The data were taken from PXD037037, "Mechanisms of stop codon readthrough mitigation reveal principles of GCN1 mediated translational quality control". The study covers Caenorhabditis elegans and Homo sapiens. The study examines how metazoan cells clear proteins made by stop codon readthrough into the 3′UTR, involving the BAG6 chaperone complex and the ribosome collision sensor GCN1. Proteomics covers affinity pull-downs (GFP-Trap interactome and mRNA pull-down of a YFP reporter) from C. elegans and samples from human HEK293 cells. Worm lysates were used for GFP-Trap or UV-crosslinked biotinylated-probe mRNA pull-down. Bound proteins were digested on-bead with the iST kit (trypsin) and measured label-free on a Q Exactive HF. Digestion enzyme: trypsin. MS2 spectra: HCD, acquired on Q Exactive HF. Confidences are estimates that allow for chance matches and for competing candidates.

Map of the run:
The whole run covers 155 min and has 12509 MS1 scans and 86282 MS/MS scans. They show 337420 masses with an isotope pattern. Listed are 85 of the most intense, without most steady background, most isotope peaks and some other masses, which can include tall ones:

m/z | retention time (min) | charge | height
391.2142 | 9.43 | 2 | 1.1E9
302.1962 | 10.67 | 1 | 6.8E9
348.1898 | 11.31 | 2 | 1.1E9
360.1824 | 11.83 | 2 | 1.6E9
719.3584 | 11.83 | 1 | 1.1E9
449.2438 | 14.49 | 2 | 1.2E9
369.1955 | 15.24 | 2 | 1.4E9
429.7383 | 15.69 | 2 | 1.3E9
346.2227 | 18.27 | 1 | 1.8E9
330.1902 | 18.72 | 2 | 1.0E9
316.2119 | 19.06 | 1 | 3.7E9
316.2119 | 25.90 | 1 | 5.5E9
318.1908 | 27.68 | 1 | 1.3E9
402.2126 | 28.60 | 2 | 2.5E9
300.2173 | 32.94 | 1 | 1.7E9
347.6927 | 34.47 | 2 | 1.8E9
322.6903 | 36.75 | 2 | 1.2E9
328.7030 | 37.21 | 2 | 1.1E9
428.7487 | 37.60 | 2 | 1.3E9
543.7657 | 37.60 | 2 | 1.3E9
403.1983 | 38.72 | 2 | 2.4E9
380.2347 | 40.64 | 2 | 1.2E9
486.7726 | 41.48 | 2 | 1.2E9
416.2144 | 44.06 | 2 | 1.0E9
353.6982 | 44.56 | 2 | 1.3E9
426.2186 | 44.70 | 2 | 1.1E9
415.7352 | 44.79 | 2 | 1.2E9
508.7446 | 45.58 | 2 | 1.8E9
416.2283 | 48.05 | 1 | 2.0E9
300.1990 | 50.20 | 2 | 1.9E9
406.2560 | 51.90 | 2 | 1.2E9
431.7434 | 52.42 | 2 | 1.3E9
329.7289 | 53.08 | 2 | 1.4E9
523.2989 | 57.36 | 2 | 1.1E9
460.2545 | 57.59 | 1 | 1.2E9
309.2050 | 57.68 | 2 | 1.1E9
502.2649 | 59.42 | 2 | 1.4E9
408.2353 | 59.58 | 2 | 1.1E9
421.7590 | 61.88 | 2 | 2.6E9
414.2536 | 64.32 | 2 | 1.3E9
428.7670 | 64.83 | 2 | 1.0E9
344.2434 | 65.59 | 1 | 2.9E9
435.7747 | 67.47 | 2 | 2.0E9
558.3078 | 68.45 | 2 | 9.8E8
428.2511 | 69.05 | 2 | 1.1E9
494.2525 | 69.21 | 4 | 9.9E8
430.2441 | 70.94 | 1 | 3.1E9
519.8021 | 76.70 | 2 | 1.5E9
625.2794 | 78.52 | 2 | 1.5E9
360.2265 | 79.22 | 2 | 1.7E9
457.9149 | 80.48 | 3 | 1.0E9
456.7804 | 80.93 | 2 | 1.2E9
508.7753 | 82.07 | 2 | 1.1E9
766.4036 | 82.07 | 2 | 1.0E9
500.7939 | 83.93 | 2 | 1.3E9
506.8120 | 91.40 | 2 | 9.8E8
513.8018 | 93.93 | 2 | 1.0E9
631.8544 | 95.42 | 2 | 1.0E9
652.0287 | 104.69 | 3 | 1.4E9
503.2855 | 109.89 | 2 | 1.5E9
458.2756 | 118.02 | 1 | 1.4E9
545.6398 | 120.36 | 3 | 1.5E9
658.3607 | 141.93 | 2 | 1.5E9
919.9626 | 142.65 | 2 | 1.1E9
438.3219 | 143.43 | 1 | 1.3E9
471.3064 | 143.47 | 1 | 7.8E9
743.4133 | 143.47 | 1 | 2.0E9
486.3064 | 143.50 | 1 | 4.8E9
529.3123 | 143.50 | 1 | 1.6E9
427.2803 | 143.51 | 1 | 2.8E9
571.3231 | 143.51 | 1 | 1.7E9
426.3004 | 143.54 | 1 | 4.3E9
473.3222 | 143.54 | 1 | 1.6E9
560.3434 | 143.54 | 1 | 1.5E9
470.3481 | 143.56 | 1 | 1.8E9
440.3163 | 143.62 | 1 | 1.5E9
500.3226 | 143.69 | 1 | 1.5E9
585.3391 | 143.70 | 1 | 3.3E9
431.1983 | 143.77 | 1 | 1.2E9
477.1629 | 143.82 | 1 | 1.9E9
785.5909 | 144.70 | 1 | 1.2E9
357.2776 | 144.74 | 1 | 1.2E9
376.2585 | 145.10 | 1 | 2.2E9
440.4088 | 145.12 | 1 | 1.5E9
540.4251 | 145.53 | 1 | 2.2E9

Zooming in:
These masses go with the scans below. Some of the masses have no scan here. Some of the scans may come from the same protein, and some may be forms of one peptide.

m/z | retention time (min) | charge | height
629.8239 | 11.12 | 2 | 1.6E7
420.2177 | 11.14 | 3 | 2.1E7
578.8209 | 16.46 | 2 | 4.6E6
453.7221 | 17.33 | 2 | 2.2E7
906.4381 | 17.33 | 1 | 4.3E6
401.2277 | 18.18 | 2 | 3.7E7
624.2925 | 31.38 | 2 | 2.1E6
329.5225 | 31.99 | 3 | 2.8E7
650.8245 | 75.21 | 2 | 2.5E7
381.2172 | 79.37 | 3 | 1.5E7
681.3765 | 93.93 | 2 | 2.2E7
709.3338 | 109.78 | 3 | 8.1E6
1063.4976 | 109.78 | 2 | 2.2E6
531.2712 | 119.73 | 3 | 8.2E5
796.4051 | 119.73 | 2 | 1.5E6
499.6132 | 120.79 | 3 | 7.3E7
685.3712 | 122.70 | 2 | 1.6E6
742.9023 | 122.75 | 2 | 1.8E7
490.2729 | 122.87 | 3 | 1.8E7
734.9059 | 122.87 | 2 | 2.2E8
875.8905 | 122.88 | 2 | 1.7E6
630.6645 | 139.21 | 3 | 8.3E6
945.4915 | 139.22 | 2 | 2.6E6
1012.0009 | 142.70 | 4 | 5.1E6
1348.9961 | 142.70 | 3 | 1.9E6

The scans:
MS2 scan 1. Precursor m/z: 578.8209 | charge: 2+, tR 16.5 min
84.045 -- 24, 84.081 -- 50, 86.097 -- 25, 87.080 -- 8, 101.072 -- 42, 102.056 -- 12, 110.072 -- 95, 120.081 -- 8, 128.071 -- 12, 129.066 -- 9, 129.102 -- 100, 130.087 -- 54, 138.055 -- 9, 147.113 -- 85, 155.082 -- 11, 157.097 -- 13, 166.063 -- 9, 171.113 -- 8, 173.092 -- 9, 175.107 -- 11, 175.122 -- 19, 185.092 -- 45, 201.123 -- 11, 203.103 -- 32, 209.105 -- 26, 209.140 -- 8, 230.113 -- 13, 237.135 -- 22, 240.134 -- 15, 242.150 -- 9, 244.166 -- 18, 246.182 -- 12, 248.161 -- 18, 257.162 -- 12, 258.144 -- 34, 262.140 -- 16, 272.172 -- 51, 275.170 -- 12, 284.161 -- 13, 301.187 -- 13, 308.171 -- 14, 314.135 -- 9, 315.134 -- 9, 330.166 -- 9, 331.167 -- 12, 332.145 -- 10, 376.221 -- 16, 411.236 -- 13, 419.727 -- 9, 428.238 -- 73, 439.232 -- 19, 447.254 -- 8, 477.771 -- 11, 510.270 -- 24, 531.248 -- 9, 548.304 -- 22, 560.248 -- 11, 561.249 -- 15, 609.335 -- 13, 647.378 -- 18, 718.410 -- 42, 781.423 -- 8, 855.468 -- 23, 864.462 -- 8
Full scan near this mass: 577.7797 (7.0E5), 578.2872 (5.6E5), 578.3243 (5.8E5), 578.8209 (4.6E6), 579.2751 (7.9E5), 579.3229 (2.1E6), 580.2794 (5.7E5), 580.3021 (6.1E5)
Peaks accounted for: 147.113 = y1 +K | 275.170 = y2 +Q | 376.221 = y3 +T | 447.254 = y4 +A | 548.304 = y5 +T | 647.378 = y6 +V | 718.410 = y7 +A | 855.468 = y8 +H | 428.238 = y8^2 | 477.771 = y9^2 +V | 203.103 = b2 +TT | 439.232 = b4 +VH | 510.270 = b5 +A | 609.335 = b6 +V | 781.423 = b8 +TA | 129.102 = y1-H2O | 130.087 = y1-NH3 | 257.162 = y2-H2O | 258.144 = y2-NH3 | 419.727 = y8-NH3^2 | 185.092 = b2-H2O | 284.161 = b3-H2O | 864.462 = b9-H2O | 175.107 = a2 | 411.236 = a4 | 155.082 = int. TA-H2O | 171.113 = int. AV | 173.092 = int. TA | 201.123 = int. TV | 209.105 = int. HA | 209.140 = int. VH-CO | 230.113 = int. TQ | 237.135 = int. VH | 308.171 = int. VHA | 84.045 = immonium Q-NH3 | 84.081 = immonium K-NH3 | 101.072 = immonium Q | 110.072 = immonium H
Top hit: TTVHAVTATQK (99%)

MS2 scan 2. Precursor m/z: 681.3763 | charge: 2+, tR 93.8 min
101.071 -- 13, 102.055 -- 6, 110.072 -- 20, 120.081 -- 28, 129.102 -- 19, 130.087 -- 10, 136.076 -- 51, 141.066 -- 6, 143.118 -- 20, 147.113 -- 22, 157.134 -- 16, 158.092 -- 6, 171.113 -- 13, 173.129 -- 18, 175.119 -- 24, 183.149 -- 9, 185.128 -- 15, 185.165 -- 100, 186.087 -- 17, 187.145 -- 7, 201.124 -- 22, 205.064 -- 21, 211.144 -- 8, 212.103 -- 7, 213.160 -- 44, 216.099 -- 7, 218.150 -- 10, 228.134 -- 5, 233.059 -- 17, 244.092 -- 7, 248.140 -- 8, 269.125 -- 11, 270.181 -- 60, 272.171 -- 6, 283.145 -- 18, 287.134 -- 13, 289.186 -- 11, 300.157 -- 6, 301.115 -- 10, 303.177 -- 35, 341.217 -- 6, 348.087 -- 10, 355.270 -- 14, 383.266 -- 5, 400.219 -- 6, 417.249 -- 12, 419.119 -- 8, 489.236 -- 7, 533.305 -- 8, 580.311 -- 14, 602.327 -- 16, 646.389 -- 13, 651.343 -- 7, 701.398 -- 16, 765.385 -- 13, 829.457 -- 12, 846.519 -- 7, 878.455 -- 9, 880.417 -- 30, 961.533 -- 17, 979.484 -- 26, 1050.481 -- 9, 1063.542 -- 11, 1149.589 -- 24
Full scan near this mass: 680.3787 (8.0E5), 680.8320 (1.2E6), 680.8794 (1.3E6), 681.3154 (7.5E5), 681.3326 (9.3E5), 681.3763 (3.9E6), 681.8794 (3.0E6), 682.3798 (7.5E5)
Peaks accounted for: 147.113 = y1 +K | 218.150 = y2 +A | 289.186 = y3 +A | 417.249 = y4 +Q | 580.311 = y5 +Y | 651.343 = y6 +A | 765.385 = y7 +N | 880.417 = y8 +D | 979.484 = y9 +V | 1149.589 = y11 +GL | 213.160 = b2 +LV | 270.181 = b3 +G | 383.266 = b4 +L | 129.102 = y1-H2O | 130.087 = y1-NH3 | 201.124 = y2-NH3 | 400.219 = y4-NH3 | 185.165 = a2 | 355.270 = a4 | 143.118 = int. GL-CO | 158.092 = int. NA-CO | 171.113 = int. GL | 186.087 = int. NA | 301.115 = int. DNA | 101.071 = immonium Q | 136.076 = immonium Y
Top hit: LVGLVDNAYQAAK (99%)

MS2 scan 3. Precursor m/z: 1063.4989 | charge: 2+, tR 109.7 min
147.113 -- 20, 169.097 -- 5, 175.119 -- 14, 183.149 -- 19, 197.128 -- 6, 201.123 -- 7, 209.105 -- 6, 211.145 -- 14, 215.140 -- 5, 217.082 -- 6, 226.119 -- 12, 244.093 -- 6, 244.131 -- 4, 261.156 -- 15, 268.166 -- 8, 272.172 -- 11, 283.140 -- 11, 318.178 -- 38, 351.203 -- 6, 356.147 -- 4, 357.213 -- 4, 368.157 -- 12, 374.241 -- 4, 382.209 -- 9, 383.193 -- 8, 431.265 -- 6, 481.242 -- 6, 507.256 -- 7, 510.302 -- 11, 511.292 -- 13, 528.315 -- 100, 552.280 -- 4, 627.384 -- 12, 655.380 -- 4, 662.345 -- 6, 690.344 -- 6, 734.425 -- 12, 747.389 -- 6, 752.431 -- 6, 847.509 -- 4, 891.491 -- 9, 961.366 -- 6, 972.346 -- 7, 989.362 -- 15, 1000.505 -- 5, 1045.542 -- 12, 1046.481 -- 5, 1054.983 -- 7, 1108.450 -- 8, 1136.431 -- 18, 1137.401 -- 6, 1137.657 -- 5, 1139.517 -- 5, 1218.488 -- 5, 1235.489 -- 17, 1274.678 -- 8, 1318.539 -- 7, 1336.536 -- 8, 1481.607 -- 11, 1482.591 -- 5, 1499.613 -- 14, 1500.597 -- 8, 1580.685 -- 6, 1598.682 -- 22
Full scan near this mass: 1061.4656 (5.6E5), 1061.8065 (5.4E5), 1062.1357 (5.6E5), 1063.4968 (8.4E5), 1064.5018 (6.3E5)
Peaks accounted for: 147.113 = y1 +K | 261.156 = y2 +N | 318.178 = y3 +G | 431.265 = y4 +I | 528.315 = y5 +P | 627.384 = y6 +V | 891.491 = y8 +TY | 1274.678 = y11 +HFV | 244.093 = b3 +GGE | 989.362 = b9 | 1136.431 = b10 +F | 1235.489 = b11 +V | 1336.536 = b12 +T | 1499.613 = b13 +Y | 1598.682 = b14 +V | 244.131 = y2-NH3 | 511.292 = y5-NH3 | 972.346 = b9-NH3 | 1318.539 = b12-H2O | 1481.607 = b13-H2O | 1482.591 = b13-NH3 | 1580.685 = b14-H2O | 961.366 = a9 | 1054.983 = prec-NH3^2 | 183.149 = int. PI-CO | 197.128 = int. VP | 201.123 = int. VT | 211.145 = int. PI | 217.082 = int. ES | 268.166 = int. PIG | 382.209 = int. PIGN
Top hit: GGESEDNYHFVTYVPIGNK (99%)

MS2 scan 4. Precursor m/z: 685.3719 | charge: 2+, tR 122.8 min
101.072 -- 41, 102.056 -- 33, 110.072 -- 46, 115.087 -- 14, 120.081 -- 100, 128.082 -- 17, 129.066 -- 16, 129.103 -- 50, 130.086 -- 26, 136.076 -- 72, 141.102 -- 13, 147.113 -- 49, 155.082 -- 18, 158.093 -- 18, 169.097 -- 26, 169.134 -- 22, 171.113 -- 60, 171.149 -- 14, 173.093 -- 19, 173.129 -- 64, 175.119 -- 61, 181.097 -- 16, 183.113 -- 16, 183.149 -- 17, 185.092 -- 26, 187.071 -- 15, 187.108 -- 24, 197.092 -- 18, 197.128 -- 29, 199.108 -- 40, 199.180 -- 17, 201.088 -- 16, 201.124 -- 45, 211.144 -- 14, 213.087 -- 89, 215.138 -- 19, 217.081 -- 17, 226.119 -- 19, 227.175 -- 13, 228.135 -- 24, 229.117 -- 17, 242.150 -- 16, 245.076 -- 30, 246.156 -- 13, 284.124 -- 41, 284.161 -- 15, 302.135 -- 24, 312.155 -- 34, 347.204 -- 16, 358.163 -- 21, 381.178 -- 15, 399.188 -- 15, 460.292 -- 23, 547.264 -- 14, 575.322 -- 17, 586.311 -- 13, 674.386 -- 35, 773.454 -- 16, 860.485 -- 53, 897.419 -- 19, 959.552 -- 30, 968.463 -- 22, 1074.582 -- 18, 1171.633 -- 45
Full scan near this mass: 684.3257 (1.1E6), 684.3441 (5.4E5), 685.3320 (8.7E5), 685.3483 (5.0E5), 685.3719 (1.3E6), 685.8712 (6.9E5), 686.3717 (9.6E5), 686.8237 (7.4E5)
Peaks accounted for: 175.119 = y1 +R | 246.156 = y2 +A | 347.204 = y3 +T | 460.292 = y4 +L | 575.322 = y5 +D | 674.386 = y6 +V | 773.454 = y7 +V | 860.485 = y8 +S | 959.552 = y9 +V | 1074.582 = y10 +D | 1171.633 = y11 +P | 199.108 = b2 +PT | 158.093 = y1-NH3 | 181.097 = b2-H2O | 171.113 = a2 | 284.124 = int. DVS-H2O | 302.135 = int. DVS | 312.155 = int. PDV | 399.188 = int. PDVS
Top hit: PTPDVSVVDLTAR (99%)

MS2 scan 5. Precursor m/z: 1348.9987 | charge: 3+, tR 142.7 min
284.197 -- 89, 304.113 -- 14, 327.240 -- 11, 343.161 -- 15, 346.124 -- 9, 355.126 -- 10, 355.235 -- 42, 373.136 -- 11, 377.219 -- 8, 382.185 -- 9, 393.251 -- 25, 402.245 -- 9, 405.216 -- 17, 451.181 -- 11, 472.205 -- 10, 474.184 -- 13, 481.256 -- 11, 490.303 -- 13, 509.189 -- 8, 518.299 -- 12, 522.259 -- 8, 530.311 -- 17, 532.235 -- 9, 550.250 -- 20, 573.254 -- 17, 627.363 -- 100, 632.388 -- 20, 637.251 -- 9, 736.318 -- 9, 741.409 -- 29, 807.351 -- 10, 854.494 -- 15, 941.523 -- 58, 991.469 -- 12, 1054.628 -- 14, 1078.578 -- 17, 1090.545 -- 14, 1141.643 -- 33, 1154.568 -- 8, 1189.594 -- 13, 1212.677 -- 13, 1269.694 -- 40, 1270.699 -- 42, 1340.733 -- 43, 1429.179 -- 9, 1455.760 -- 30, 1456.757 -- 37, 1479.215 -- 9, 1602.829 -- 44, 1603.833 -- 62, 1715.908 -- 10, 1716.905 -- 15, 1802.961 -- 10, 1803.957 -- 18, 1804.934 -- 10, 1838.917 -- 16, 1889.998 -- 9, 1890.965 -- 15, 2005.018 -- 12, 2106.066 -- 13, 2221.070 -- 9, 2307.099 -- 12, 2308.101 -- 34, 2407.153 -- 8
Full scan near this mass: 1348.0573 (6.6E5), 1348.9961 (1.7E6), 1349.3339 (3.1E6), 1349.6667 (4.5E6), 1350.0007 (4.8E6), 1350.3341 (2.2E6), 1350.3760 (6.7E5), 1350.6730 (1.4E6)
Peaks accounted for: 393.251 = y3 +FVK | 530.311 = y4 +H | 627.363 = y5 +P | 741.409 = y6 +N | 854.494 = y7 +L | 941.523 = y8 +S | 1141.643 = y10 +SI | 1212.677 = y11 +A | 1269.694 = y12 +G | 1340.733 = y13 +A | 1455.760 = y14 +D | 1602.829 = y15 +F | 1715.908 = y16 +I | 1802.961 = y17 +S | 1889.998 = y18 +S | 284.197 = b3 +GIL | 355.235 = b4 +A | 518.299 = b5 +Y | 991.469 = b9 | 1090.545 = b10 +V | 327.240 = a4 | 490.303 = a5 | 304.113 = int. STD | 343.161 = int. DQV | 346.124 = int. TED | 355.126 = int. EDQ-H2O | 373.136 = int. EDQ | 382.185 = int. PHF | 451.181 = int. STDF | 472.205 = int. EDQV | 474.184 = int. TEDQ | 481.256 = int. PHFV | 509.189 = int. YTED | 1270.699 = y12 13C | 1456.757 = y14 13C | 1603.833 = y15 13C | 1716.905 = y16 13C | 1803.957 = y17 13C
Top hit: GILAYTEDQVVSTDFVSDTNSSIFDAGASISLNPHFVK (99%)

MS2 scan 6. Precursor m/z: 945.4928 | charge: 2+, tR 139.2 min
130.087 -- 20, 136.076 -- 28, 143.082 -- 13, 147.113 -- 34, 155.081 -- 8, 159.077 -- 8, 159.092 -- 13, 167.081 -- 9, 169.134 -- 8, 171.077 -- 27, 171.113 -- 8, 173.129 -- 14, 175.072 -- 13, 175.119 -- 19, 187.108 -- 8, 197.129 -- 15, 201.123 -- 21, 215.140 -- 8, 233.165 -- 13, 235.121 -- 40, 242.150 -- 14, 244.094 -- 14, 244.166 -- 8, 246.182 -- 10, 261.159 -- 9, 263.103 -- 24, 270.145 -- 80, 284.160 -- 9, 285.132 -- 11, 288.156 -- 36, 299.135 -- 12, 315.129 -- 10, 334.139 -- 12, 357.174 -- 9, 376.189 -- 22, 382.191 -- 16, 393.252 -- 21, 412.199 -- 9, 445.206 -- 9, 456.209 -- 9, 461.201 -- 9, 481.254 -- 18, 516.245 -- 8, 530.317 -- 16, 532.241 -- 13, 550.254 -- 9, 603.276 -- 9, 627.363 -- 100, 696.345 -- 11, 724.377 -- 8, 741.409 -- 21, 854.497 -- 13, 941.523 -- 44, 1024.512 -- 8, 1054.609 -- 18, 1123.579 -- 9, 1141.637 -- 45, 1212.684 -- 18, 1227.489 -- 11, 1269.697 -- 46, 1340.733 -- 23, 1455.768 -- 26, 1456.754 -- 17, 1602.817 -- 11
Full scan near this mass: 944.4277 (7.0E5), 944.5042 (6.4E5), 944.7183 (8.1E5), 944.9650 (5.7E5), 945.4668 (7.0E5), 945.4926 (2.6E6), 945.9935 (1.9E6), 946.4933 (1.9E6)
Against scan 5, this peptide measures about 2155.00 Da lighter. The peaks in common include scan 5's y7, y8, y10, y11, y12, y13, y14 and y15.
Peaks accounted for: 147.113 = y1 +K | 246.182 = y2 +V | 393.252 = y3 +F | 530.317 = y4 +H | 627.363 = y5 +P | 741.409 = y6 +N | 854.497 = y7 +L | 941.523 = y8 +S | 1054.609 = y9 +I | 1141.637 = y10 +S | 1212.684 = y11 +A | 1269.697 = y12 +G | 1340.733 = y13 +A | 1455.768 = y14 +D | 1602.817 = y15 +F | 175.072 = b2 +SS | 288.156 = b3 +I | 550.254 = b5 +FD | 130.087 = y1-NH3 | 724.377 = y6-NH3 | 270.145 = b3-H2O | 532.241 = b5-H2O | 603.276 = b6-H2O | 159.077 = int. AS | 173.129 = int. SI-CO | 201.123 = int. SI | 233.165 = int. IF-CO | 235.121 = int. PH | 244.094 = int. DAG | 261.159 = int. IF | 263.103 = int. FD | 315.129 = int. DAGA | 334.139 = int. FDA | 376.189 = int. IFD | 382.191 = int. PHF | 481.254 = int. PHFV
Top hit: SSIFDAGASISLNPHFVK (99%)

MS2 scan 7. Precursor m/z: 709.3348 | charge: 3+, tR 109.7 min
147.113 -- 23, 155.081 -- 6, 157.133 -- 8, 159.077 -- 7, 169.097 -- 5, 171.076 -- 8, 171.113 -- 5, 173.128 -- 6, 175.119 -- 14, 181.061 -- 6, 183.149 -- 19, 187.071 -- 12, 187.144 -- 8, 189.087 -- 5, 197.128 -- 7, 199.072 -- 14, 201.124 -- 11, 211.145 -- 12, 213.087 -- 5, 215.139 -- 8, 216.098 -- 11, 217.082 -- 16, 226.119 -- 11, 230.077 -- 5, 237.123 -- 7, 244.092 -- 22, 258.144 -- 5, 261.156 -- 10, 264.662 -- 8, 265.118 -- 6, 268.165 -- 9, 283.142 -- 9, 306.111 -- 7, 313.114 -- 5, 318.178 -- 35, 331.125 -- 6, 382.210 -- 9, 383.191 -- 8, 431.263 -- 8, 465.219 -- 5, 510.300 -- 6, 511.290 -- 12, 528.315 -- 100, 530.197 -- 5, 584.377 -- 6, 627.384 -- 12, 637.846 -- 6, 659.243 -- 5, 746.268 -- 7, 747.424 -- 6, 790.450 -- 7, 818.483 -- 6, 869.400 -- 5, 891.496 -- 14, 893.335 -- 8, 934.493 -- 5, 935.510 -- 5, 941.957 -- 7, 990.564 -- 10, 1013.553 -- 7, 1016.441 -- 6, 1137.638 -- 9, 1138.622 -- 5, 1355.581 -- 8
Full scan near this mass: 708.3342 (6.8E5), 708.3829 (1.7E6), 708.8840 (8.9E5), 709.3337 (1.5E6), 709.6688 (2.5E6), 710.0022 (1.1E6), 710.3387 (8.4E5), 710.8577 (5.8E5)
The same neutral mass as scan 3, in a different charge state and at about the same time. The peaks in common include scan 3's b3, y1, y2, y3, y4, y5, y6 and y8.
Peaks accounted for: 147.113 = y1 +K | 261.156 = y2 +N | 318.178 = y3 +G | 431.263 = y4 +I | 528.315 = y5 +P | 264.662 = y5^2 | 627.384 = y6 +V | 790.450 = y7 +Y | 891.496 = y8 +T | 990.564 = y9 +V | 1137.638 = y10 +F | 637.846 = y11^2 +H | 941.957 = y16^2 | 244.092 = b3 +GGE | 331.125 = b4 +S | 511.290 = y5-NH3 | 313.114 = b4-H2O | 216.098 = a3 | 159.077 = int. GE-CO | 171.113 = int. IG | 173.128 = int. VT-CO | 183.149 = int. PI-CO | 187.071 = int. GE | 189.087 = int. ES-CO | 197.128 = int. VP | 199.072 = int. ES-H2O | 201.124 = int. VT | 211.145 = int. PI | 217.082 = int. ES | 230.077 = int. DN | 237.123 = int. TY-CO | 265.118 = int. TY | 268.165 = int. PIG | 382.210 = int. PIGN | 530.197 = int. DNYH
Top hit: GGESEDNYHFVTYVPIGNK (99%)

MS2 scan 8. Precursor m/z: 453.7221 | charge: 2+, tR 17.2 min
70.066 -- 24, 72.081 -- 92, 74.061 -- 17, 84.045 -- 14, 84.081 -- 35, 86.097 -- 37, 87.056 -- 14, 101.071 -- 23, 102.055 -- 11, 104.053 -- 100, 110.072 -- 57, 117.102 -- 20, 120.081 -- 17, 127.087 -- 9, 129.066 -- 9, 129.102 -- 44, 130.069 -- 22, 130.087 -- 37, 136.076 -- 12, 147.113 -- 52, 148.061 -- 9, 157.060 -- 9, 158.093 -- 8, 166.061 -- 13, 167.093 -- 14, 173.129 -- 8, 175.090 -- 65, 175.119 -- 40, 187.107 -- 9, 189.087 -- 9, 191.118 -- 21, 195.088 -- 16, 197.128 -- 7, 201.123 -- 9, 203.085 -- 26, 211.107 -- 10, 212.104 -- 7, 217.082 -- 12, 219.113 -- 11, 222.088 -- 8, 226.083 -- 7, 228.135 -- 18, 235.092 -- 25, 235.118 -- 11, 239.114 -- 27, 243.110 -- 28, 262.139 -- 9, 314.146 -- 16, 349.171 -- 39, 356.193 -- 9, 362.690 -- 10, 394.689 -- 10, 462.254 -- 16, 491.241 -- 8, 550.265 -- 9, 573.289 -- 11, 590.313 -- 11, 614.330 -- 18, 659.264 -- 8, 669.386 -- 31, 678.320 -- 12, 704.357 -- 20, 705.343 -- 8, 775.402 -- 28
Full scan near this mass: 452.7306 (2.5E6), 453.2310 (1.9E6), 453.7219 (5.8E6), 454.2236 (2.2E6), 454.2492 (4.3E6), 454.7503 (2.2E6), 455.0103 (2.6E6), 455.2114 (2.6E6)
Peaks accounted for: 147.113 = y1 +K | 262.139 = y2 +D | 349.171 = y3 +S | 462.254 = y4 +I | 590.313 = y5 +Q | 704.357 = y6 +N | 203.085 = b2 +MA | 129.102 = y1-H2O | 130.087 = y1-NH3 | 573.289 = y5-NH3 | 175.090 = a2 | 314.146 = int. ANQ | 356.193 = int. NQI | 84.045 = immonium Q-NH3 | 84.081 = immonium K-NH3 | 86.097 = immonium L/I | 87.056 = immonium N | 101.071 = immonium Q | 104.053 = immonium M
Top hit: MANQISDK (99%)

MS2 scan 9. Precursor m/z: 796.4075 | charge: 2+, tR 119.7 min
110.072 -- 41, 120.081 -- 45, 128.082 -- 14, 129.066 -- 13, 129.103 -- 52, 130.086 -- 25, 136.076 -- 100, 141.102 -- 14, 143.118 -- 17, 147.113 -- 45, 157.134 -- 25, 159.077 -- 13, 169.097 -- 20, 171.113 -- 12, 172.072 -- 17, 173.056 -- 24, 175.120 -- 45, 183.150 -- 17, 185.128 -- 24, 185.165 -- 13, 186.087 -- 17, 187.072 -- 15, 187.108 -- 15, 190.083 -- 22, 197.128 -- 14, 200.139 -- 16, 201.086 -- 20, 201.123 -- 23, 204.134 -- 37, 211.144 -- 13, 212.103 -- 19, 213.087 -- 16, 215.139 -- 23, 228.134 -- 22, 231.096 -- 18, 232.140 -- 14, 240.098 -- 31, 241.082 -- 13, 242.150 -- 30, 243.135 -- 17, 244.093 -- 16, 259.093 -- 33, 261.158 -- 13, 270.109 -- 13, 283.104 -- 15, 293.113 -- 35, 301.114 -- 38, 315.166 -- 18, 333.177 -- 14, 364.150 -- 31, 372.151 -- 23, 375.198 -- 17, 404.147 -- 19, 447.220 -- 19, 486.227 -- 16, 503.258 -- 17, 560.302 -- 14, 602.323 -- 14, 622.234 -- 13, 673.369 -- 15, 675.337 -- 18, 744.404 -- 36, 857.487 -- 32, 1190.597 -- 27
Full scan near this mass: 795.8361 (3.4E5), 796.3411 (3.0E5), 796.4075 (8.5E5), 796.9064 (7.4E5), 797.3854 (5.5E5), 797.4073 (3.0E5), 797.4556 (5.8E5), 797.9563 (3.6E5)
Peaks accounted for: 147.113 = y1 +K | 261.158 = y2 +N | 375.198 = y3 +N | 503.258 = y4 +Q | 602.323 = y5 +V | 673.369 = y6 +A | 744.404 = y7 +A | 857.487 = y8 +I | 259.093 = b2 +EE | 622.234 = b5 +YEA | 129.103 = y1-H2O | 130.086 = y1-NH3 | 486.227 = y4-NH3 | 241.082 = b2-H2O | 404.147 = b3-H2O | 231.096 = a2 | 242.150 = int. AAV | 364.150 = int. YEA | 136.076 = immonium Y
Top hit: EEYEAIIAAVQNNK (99%)

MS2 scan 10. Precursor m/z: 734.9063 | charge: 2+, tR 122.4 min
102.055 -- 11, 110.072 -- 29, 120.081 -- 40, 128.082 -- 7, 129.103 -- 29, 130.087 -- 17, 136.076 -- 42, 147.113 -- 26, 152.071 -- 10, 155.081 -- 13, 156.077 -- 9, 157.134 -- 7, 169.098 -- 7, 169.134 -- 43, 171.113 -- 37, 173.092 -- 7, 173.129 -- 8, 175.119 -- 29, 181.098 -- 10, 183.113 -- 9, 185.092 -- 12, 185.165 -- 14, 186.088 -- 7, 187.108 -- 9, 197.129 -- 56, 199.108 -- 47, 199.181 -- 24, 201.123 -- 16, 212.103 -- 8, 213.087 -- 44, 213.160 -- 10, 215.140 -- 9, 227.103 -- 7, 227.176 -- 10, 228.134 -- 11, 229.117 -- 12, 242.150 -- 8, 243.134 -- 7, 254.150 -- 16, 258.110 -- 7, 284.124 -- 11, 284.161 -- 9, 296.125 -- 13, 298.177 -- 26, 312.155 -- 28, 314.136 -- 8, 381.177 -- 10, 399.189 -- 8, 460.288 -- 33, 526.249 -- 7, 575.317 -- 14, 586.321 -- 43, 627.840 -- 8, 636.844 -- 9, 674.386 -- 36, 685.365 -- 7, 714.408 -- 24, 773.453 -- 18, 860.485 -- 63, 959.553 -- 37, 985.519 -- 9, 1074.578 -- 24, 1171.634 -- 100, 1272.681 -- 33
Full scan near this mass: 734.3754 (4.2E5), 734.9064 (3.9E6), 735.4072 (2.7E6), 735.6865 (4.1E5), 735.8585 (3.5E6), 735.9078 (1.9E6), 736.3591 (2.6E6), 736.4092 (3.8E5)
Compared with scan 4, this peptide measures about 99.07 Da heavier. Recurring here: that scan's y4, y5, y6, y7, y8, y9, y10 and y11. Moved by the same mass: scan 4's b2 to 298.177 (b3 here).
Peaks accounted for: 175.119 = y1 +R | 460.288 = y4 +LTA | 575.317 = y5 +D | 674.386 = y6 +V | 773.453 = y7 +V | 860.485 = y8 +S | 959.553 = y9 +V | 1074.578 = y10 +D | 1171.634 = y11 +P | 586.321 = y11^2 | 1272.681 = y12 +T | 636.844 = y12^2 | 685.365 = y13^2 +P | 197.129 = b2 +VP | 298.177 = b3 +T | 627.840 = y12-H2O^2 | 169.134 = a2 | 155.081 = int. TA-H2O | 169.098 = int. VS-H2O | 171.113 = int. PT-CO | 173.092 = int. TA | 181.098 = int. PT-H2O | 185.092 = int. PD-CO | 187.108 = int. VS | 199.108 = int. PT | 201.123 = int. DL-CO | 213.087 = int. PD | 215.140 = int. LT | 229.117 = int. DL | 296.125 = int. TPD-H2O | 312.155 = int. PDV | 314.136 = int. TPD | 399.189 = int. PDVS
Top hit: VPTPDVSVVDLTAR (99%)

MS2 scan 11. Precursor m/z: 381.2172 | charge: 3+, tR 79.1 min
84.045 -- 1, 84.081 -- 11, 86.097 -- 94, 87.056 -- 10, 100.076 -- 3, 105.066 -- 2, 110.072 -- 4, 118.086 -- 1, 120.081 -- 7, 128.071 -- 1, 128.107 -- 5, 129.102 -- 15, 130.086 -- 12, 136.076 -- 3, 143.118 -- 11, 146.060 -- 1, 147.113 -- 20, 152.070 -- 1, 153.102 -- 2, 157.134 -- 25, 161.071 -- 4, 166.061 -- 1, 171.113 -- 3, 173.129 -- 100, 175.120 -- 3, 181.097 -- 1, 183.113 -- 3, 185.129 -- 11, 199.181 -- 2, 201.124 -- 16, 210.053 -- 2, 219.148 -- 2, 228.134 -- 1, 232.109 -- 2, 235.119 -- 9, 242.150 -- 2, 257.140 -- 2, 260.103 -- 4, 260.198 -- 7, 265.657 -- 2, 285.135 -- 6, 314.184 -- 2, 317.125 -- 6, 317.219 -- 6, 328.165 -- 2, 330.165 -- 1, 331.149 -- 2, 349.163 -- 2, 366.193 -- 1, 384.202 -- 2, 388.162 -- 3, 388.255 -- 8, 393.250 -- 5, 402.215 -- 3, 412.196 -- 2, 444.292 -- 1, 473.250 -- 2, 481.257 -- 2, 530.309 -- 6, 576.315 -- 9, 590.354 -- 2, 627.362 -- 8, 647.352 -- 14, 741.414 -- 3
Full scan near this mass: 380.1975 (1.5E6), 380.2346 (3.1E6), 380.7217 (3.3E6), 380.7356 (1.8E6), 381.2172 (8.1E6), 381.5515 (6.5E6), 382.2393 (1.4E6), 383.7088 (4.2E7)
Compared with scan 6, this peptide measures about 748.34 Da lighter. Shared peaks include that scan's y1, y3, y4 and y5.
Peaks accounted for: 147.113 = y1 +K | 393.250 = y3 +FV | 530.309 = y4 +H | 265.657 = y4^2 | 627.362 = y5 +P | 314.184 = y5^2 | 201.124 = b2 +SI | 129.102 = y1-H2O | 130.086 = y1-NH3 | 183.113 = b2-H2O | 366.193 = b7-H2O^2 | 173.129 = a2 | 228.134 = int. LN | 235.119 = int. PH | 257.140 = int. HF-CO | 285.135 = int. HF | 349.163 = int. NPH | 384.202 = int. HFV | 481.257 = int. PHFV | 84.081 = immonium K-NH3 | 86.097 = immonium L/I | 87.056 = immonium N | 110.072 = immonium H | 120.081 = immonium F
Top hit: SISLNPHFVK (99%)

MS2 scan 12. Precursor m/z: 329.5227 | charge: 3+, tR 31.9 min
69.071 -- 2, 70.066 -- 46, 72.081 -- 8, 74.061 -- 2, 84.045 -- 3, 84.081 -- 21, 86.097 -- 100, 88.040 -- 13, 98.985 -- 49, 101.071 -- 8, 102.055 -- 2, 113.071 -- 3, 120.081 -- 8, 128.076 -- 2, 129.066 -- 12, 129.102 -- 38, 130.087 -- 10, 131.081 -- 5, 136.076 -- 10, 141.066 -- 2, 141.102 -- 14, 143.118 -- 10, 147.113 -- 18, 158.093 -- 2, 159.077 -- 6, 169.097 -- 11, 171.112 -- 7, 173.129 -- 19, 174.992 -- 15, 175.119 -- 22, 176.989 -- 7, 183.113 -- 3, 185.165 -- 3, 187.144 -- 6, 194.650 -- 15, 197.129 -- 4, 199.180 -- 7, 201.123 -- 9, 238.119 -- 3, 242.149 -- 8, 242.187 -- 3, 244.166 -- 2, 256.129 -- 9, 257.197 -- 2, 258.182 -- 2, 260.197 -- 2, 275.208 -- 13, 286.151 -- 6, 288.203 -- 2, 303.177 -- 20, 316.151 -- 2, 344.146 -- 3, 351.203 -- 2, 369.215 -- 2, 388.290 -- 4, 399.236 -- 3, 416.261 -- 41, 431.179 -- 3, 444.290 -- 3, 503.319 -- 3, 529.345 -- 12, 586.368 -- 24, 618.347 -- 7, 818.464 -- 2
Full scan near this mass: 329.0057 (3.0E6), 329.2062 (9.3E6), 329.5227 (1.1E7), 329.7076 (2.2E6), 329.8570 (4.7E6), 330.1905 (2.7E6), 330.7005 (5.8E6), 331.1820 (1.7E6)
Peaks accounted for: 147.113 = y1 +K | 74.061 = y1^2 | 275.208 = y2 +K | 388.290 = y3 +I | 194.650 = y3^2 | 503.319 = y4 +D | 618.347 = y5 +D | 818.464 = y7 +SL | 169.097 = b2 +PA | 256.129 = b3 +S | 369.215 = b4 +L | 129.102 = y1-H2O | 130.087 = y1-NH3 | 257.197 = y2-H2O | 258.182 = y2-NH3 | 238.119 = b3-H2O | 351.203 = b4-H2O | 141.102 = a2 | 316.151 = int. SLD | 344.146 = int. LDD | 431.179 = int. SLDD | 70.066 = immonium P | 84.081 = immonium K-NH3 | 86.097 = immonium L/I | 88.040 = immonium D
Top hit: PASLDDIKK (99%)

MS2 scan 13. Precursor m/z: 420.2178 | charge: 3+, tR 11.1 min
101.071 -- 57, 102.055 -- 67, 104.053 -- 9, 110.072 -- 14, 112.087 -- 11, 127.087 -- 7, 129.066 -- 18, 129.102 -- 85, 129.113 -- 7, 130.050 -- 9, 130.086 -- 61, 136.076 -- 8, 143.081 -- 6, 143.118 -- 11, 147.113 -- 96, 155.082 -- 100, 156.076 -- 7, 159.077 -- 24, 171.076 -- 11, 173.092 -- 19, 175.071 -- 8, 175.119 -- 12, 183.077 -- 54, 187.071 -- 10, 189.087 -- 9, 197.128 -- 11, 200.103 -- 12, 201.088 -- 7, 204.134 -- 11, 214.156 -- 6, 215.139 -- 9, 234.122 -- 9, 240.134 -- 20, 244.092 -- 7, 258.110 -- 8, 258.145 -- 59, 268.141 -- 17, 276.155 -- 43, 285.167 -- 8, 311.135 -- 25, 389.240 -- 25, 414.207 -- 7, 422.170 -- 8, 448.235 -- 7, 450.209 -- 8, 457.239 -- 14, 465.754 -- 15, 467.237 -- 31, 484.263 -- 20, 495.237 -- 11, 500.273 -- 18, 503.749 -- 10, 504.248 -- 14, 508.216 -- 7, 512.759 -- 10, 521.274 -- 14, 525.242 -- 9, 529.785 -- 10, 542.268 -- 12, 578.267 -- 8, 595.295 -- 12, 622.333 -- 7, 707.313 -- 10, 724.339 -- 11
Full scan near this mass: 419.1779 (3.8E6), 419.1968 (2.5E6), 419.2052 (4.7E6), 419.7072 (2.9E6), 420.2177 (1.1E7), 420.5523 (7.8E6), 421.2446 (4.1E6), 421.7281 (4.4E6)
Peaks accounted for: 147.113 = y1 +K | 276.155 = y2 +E | 389.240 = y3 +I | 465.754 = y7^2 | 529.785 = y8^2 +Q | 201.088 = b2 +EA | 129.102 = y1-H2O | 130.086 = y1-NH3 | 258.145 = y2-H2O | 500.273 = y4-NH3 | 457.239 = y7-NH3^2 | 521.274 = y8-NH3^2 | 183.077 = b2-H2O | 311.135 = b3-H2O | 467.237 = b4-H2O | 234.122 = b4-H2O^2 | 595.295 = b5-H2O | 724.339 = b6-H2O | 102.055 = a1 | 173.092 = a2 | 200.103 = int. AQ | 258.110 = int. QE | 285.167 = int. QR | 414.207 = int. RQE | 484.263 = int. AQRQ | 542.268 = int. QRQE | 101.071 = immonium Q | 112.087 = immonium R-NH3 | 129.113 = immonium R
Top hit: EAQRQEQIEK (99%)

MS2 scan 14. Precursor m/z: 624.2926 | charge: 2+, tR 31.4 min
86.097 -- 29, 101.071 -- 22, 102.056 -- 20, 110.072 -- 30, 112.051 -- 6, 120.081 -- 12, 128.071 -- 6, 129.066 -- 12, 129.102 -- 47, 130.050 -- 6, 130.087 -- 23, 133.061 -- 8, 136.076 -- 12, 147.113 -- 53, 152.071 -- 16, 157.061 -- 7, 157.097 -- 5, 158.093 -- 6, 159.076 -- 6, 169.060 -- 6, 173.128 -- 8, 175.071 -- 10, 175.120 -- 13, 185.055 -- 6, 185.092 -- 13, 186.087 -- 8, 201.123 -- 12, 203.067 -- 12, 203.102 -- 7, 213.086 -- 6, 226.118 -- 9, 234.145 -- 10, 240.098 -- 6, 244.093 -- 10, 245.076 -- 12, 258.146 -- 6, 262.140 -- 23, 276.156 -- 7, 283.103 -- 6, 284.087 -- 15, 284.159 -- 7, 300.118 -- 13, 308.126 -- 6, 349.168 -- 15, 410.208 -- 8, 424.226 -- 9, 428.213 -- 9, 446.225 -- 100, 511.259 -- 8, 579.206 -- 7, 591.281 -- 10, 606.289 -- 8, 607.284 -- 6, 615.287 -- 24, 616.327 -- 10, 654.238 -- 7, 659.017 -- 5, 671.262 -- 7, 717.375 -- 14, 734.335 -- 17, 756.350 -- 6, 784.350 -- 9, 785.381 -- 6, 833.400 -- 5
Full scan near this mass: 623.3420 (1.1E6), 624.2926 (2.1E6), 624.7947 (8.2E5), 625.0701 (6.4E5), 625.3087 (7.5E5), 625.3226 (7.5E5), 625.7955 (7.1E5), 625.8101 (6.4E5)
Peaks accounted for: 147.113 = y1 +K | 262.140 = y2 +D | 349.168 = y3 +S | 446.225 = y4 +P | 616.327 = y6 +GI | 717.375 = y7 +T | 186.087 = b2 +QG | 129.102 = y1-H2O | 130.087 = y1-NH3 | 428.213 = y4-H2O | 169.060 = b2-NH3 | 283.103 = b3-H2O | 284.087 = b3-NH3 | 671.262 = b7-H2O | 784.350 = b8-H2O | 101.071 = a1 | 158.093 = a2 | 615.287 = prec-H2O^2 | 157.097 = int. PS-CO | 159.076 = int. TG | 175.071 = int. SD-CO | 185.055 = int. SD-H2O | 185.092 = int. PS | 203.067 = int. SD | 203.102 = int. TT | 245.076 = int. DE | 300.118 = int. PSD | 86.097 = immonium L/I | 102.056 = immonium E
Top hit: QGDETTGIPSDK (99%)

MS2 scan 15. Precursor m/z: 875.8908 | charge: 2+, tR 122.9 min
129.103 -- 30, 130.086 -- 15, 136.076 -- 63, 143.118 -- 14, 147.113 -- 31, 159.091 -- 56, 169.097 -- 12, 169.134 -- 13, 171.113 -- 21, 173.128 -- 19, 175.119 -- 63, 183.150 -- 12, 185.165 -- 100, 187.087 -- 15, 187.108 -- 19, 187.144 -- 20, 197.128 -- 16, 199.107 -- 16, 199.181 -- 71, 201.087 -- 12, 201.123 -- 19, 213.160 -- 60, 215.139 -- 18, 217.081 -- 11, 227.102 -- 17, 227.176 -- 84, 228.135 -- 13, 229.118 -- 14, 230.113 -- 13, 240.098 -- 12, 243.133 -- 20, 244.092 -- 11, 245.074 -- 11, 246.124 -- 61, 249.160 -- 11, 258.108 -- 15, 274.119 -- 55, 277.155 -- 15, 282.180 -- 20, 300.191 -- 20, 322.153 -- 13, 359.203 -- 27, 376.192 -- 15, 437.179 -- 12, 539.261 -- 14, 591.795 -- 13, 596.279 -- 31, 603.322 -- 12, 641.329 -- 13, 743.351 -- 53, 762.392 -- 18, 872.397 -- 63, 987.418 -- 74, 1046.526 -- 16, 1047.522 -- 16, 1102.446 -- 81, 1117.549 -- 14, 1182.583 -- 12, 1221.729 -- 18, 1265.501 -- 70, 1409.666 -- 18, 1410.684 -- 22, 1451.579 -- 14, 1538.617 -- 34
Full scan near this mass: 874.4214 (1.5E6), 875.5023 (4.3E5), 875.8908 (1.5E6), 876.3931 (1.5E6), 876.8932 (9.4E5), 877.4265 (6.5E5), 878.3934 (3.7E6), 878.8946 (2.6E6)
Peaks accounted for: 175.119 = y1 +R | 376.192 = y3 +SN | 539.261 = y4 +Y | 596.279 = y5 +G | 743.351 = y6 +F | 872.397 = y7 +E | 987.418 = y8 +N[Deamidated] | 1102.446 = y9 +D | 1265.501 = y10 +Y | 1451.579 = y11 +W | 1538.617 = y12 +S | 213.160 = b2 +LV | 300.191 = b3 +S | 282.180 = b3-H2O | 185.165 = a2 | 169.097 = int. VS-H2O | 187.108 = int. VS | 246.124 = int. SW-CO | 274.119 = int. SW | 437.179 = int. SWY | 136.076 = immonium Y | 159.091 = immonium W
Top hit: LVSWYDN[Deamidated]EFGYSNR (99%)

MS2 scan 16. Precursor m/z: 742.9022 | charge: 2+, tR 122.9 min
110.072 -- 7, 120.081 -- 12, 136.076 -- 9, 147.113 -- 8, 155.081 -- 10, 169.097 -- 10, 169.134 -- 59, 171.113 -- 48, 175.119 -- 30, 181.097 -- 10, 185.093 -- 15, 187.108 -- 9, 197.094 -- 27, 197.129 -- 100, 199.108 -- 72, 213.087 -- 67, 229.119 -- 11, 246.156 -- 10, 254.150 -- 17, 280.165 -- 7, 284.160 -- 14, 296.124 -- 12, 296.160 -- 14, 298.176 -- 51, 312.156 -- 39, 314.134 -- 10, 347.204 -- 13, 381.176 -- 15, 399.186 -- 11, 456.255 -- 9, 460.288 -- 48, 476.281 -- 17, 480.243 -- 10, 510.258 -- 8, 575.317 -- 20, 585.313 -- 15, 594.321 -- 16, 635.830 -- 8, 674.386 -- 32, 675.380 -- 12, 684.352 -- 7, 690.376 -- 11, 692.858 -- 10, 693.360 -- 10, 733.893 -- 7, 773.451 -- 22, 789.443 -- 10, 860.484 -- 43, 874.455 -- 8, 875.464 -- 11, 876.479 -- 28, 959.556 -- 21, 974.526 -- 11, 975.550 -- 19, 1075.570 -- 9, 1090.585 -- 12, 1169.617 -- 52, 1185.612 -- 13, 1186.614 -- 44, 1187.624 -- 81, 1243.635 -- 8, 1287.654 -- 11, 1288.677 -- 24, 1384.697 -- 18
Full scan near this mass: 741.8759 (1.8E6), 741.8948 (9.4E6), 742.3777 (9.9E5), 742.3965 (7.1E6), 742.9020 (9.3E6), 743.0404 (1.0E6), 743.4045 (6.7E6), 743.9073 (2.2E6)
Peaks accounted for: no ion series assigned
Top hit: no peptide assigned

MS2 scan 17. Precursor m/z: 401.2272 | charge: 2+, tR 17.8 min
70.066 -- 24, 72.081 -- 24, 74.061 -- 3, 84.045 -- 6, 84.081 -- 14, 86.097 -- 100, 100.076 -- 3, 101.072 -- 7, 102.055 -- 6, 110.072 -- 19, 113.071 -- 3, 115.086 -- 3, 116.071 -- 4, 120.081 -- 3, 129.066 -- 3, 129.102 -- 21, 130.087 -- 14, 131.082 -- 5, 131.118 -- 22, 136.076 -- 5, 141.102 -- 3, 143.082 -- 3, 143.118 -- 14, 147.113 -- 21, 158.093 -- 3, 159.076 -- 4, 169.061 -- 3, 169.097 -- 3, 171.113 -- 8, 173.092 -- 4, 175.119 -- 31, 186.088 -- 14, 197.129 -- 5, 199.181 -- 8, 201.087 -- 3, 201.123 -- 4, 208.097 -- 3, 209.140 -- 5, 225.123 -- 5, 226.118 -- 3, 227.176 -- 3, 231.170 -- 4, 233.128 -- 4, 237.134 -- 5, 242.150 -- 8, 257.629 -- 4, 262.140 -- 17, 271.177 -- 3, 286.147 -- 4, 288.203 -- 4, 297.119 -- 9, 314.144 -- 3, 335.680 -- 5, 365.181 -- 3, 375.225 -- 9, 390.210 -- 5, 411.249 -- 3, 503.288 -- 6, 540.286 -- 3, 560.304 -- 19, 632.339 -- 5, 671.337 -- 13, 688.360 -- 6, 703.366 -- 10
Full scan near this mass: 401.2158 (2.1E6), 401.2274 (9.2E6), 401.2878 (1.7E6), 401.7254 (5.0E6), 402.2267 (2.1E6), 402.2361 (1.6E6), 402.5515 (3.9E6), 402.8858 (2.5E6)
Peaks accounted for: 147.113 = y1 +K | 262.140 = y2 +D | 375.225 = y3 +L | 503.288 = y4 +Q | 560.304 = y5 +G | 688.360 = y6 +Q | 242.150 = b2 +LQ | 129.102 = y1-H2O | 130.087 = y1-NH3 | 671.337 = y6-NH3 | 335.680 = y6-H2O^2 | 225.123 = b2-NH3 | 271.177 = a3 | 314.144 = int. QGQ | 84.045 = immonium Q-NH3 | 84.081 = immonium K-NH3 | 86.097 = immonium L/I | 101.072 = immonium Q
Top hit: LQGQLDK (99%)

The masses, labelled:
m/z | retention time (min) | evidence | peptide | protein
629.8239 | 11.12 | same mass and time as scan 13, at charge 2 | EAQRQEQIEK | lro-1
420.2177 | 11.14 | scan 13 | EAQRQEQIEK | lro-1
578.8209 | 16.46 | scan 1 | TTVHAVTATQK | gpd-2 (or a close relative)
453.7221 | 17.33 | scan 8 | MANQISDK | lro-1
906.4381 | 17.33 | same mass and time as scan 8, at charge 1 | MANQISDK | lro-1
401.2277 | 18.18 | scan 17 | LQGQLDK | lro-1
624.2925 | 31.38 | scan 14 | QGDETTGIPSDK | ubh-4
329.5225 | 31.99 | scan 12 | PASLDDIKK | gpd-2 (or a close relative)
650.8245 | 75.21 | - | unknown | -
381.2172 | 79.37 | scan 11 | SISLNPHFVK | gpd-2 (or a close relative)
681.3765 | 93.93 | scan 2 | LVGLVDNAYQAAK | ubh-4
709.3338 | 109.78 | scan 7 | GGESEDNYHFVTYVPIGNK | ubh-4
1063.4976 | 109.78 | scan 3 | GGESEDNYHFVTYVPIGNK | ubh-4
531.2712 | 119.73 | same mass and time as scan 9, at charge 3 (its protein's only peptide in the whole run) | EEYEAIIAAVQNNK | ufc-1 (rests on one peptide)
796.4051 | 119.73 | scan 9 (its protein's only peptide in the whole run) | EEYEAIIAAVQNNK | ufc-1 (rests on one peptide)
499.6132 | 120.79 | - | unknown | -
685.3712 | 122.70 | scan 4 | PTPDVSVVDLTAR | gpd-2 (or a close relative)
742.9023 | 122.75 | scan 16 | unknown | -
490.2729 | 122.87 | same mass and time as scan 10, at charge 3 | VPTPDVSVVDLTAR | gpd-2 (or a close relative)
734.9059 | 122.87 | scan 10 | VPTPDVSVVDLTAR | gpd-2 (or a close relative)
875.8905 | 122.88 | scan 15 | LVSWYDN[Deamidated]EFGYSNR | gpd-2 (or a close relative)
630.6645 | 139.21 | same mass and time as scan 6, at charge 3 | SSIFDAGASISLNPHFVK | gpd-2 (or a close relative)
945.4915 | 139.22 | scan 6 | SSIFDAGASISLNPHFVK | gpd-2 (or a close relative)
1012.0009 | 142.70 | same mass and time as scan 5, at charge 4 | GILAYTEDQVVSTDFVSDTNSSIFDAGASISLNPHFVK | gpd-2 (or a close relative)
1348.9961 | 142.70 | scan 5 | GILAYTEDQVVSTDFVSDTNSSIFDAGASISLNPHFVK | gpd-2 (or a close relative)

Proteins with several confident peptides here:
- Scans 1, 4, 5, 6, 10, 11, 12 and 15: 8 peptides of Glyceraldehyde-3-phosphate dehydrogenase 2 (gpd-2, P17329). These scans cover residues 182-192, 241-254, 258-266 and 278-329 of its 341 residues. Each could also come from a close relative.
- Scans 2, 3, 7 and 14: 3 peptides of Ubiquitin carboxyl-terminal hydrolase ubh-4 (ubh-4, Q09444). These scans cover residues 58-69, 150-168 and 291-303 of its 321 residues.
- Scans 8, 13 and 17: 3 peptides of Lysosome-Related Organelle protein (lro-1, L8E833). These scans cover residues 153-162 and 275-289 of its 406 residues.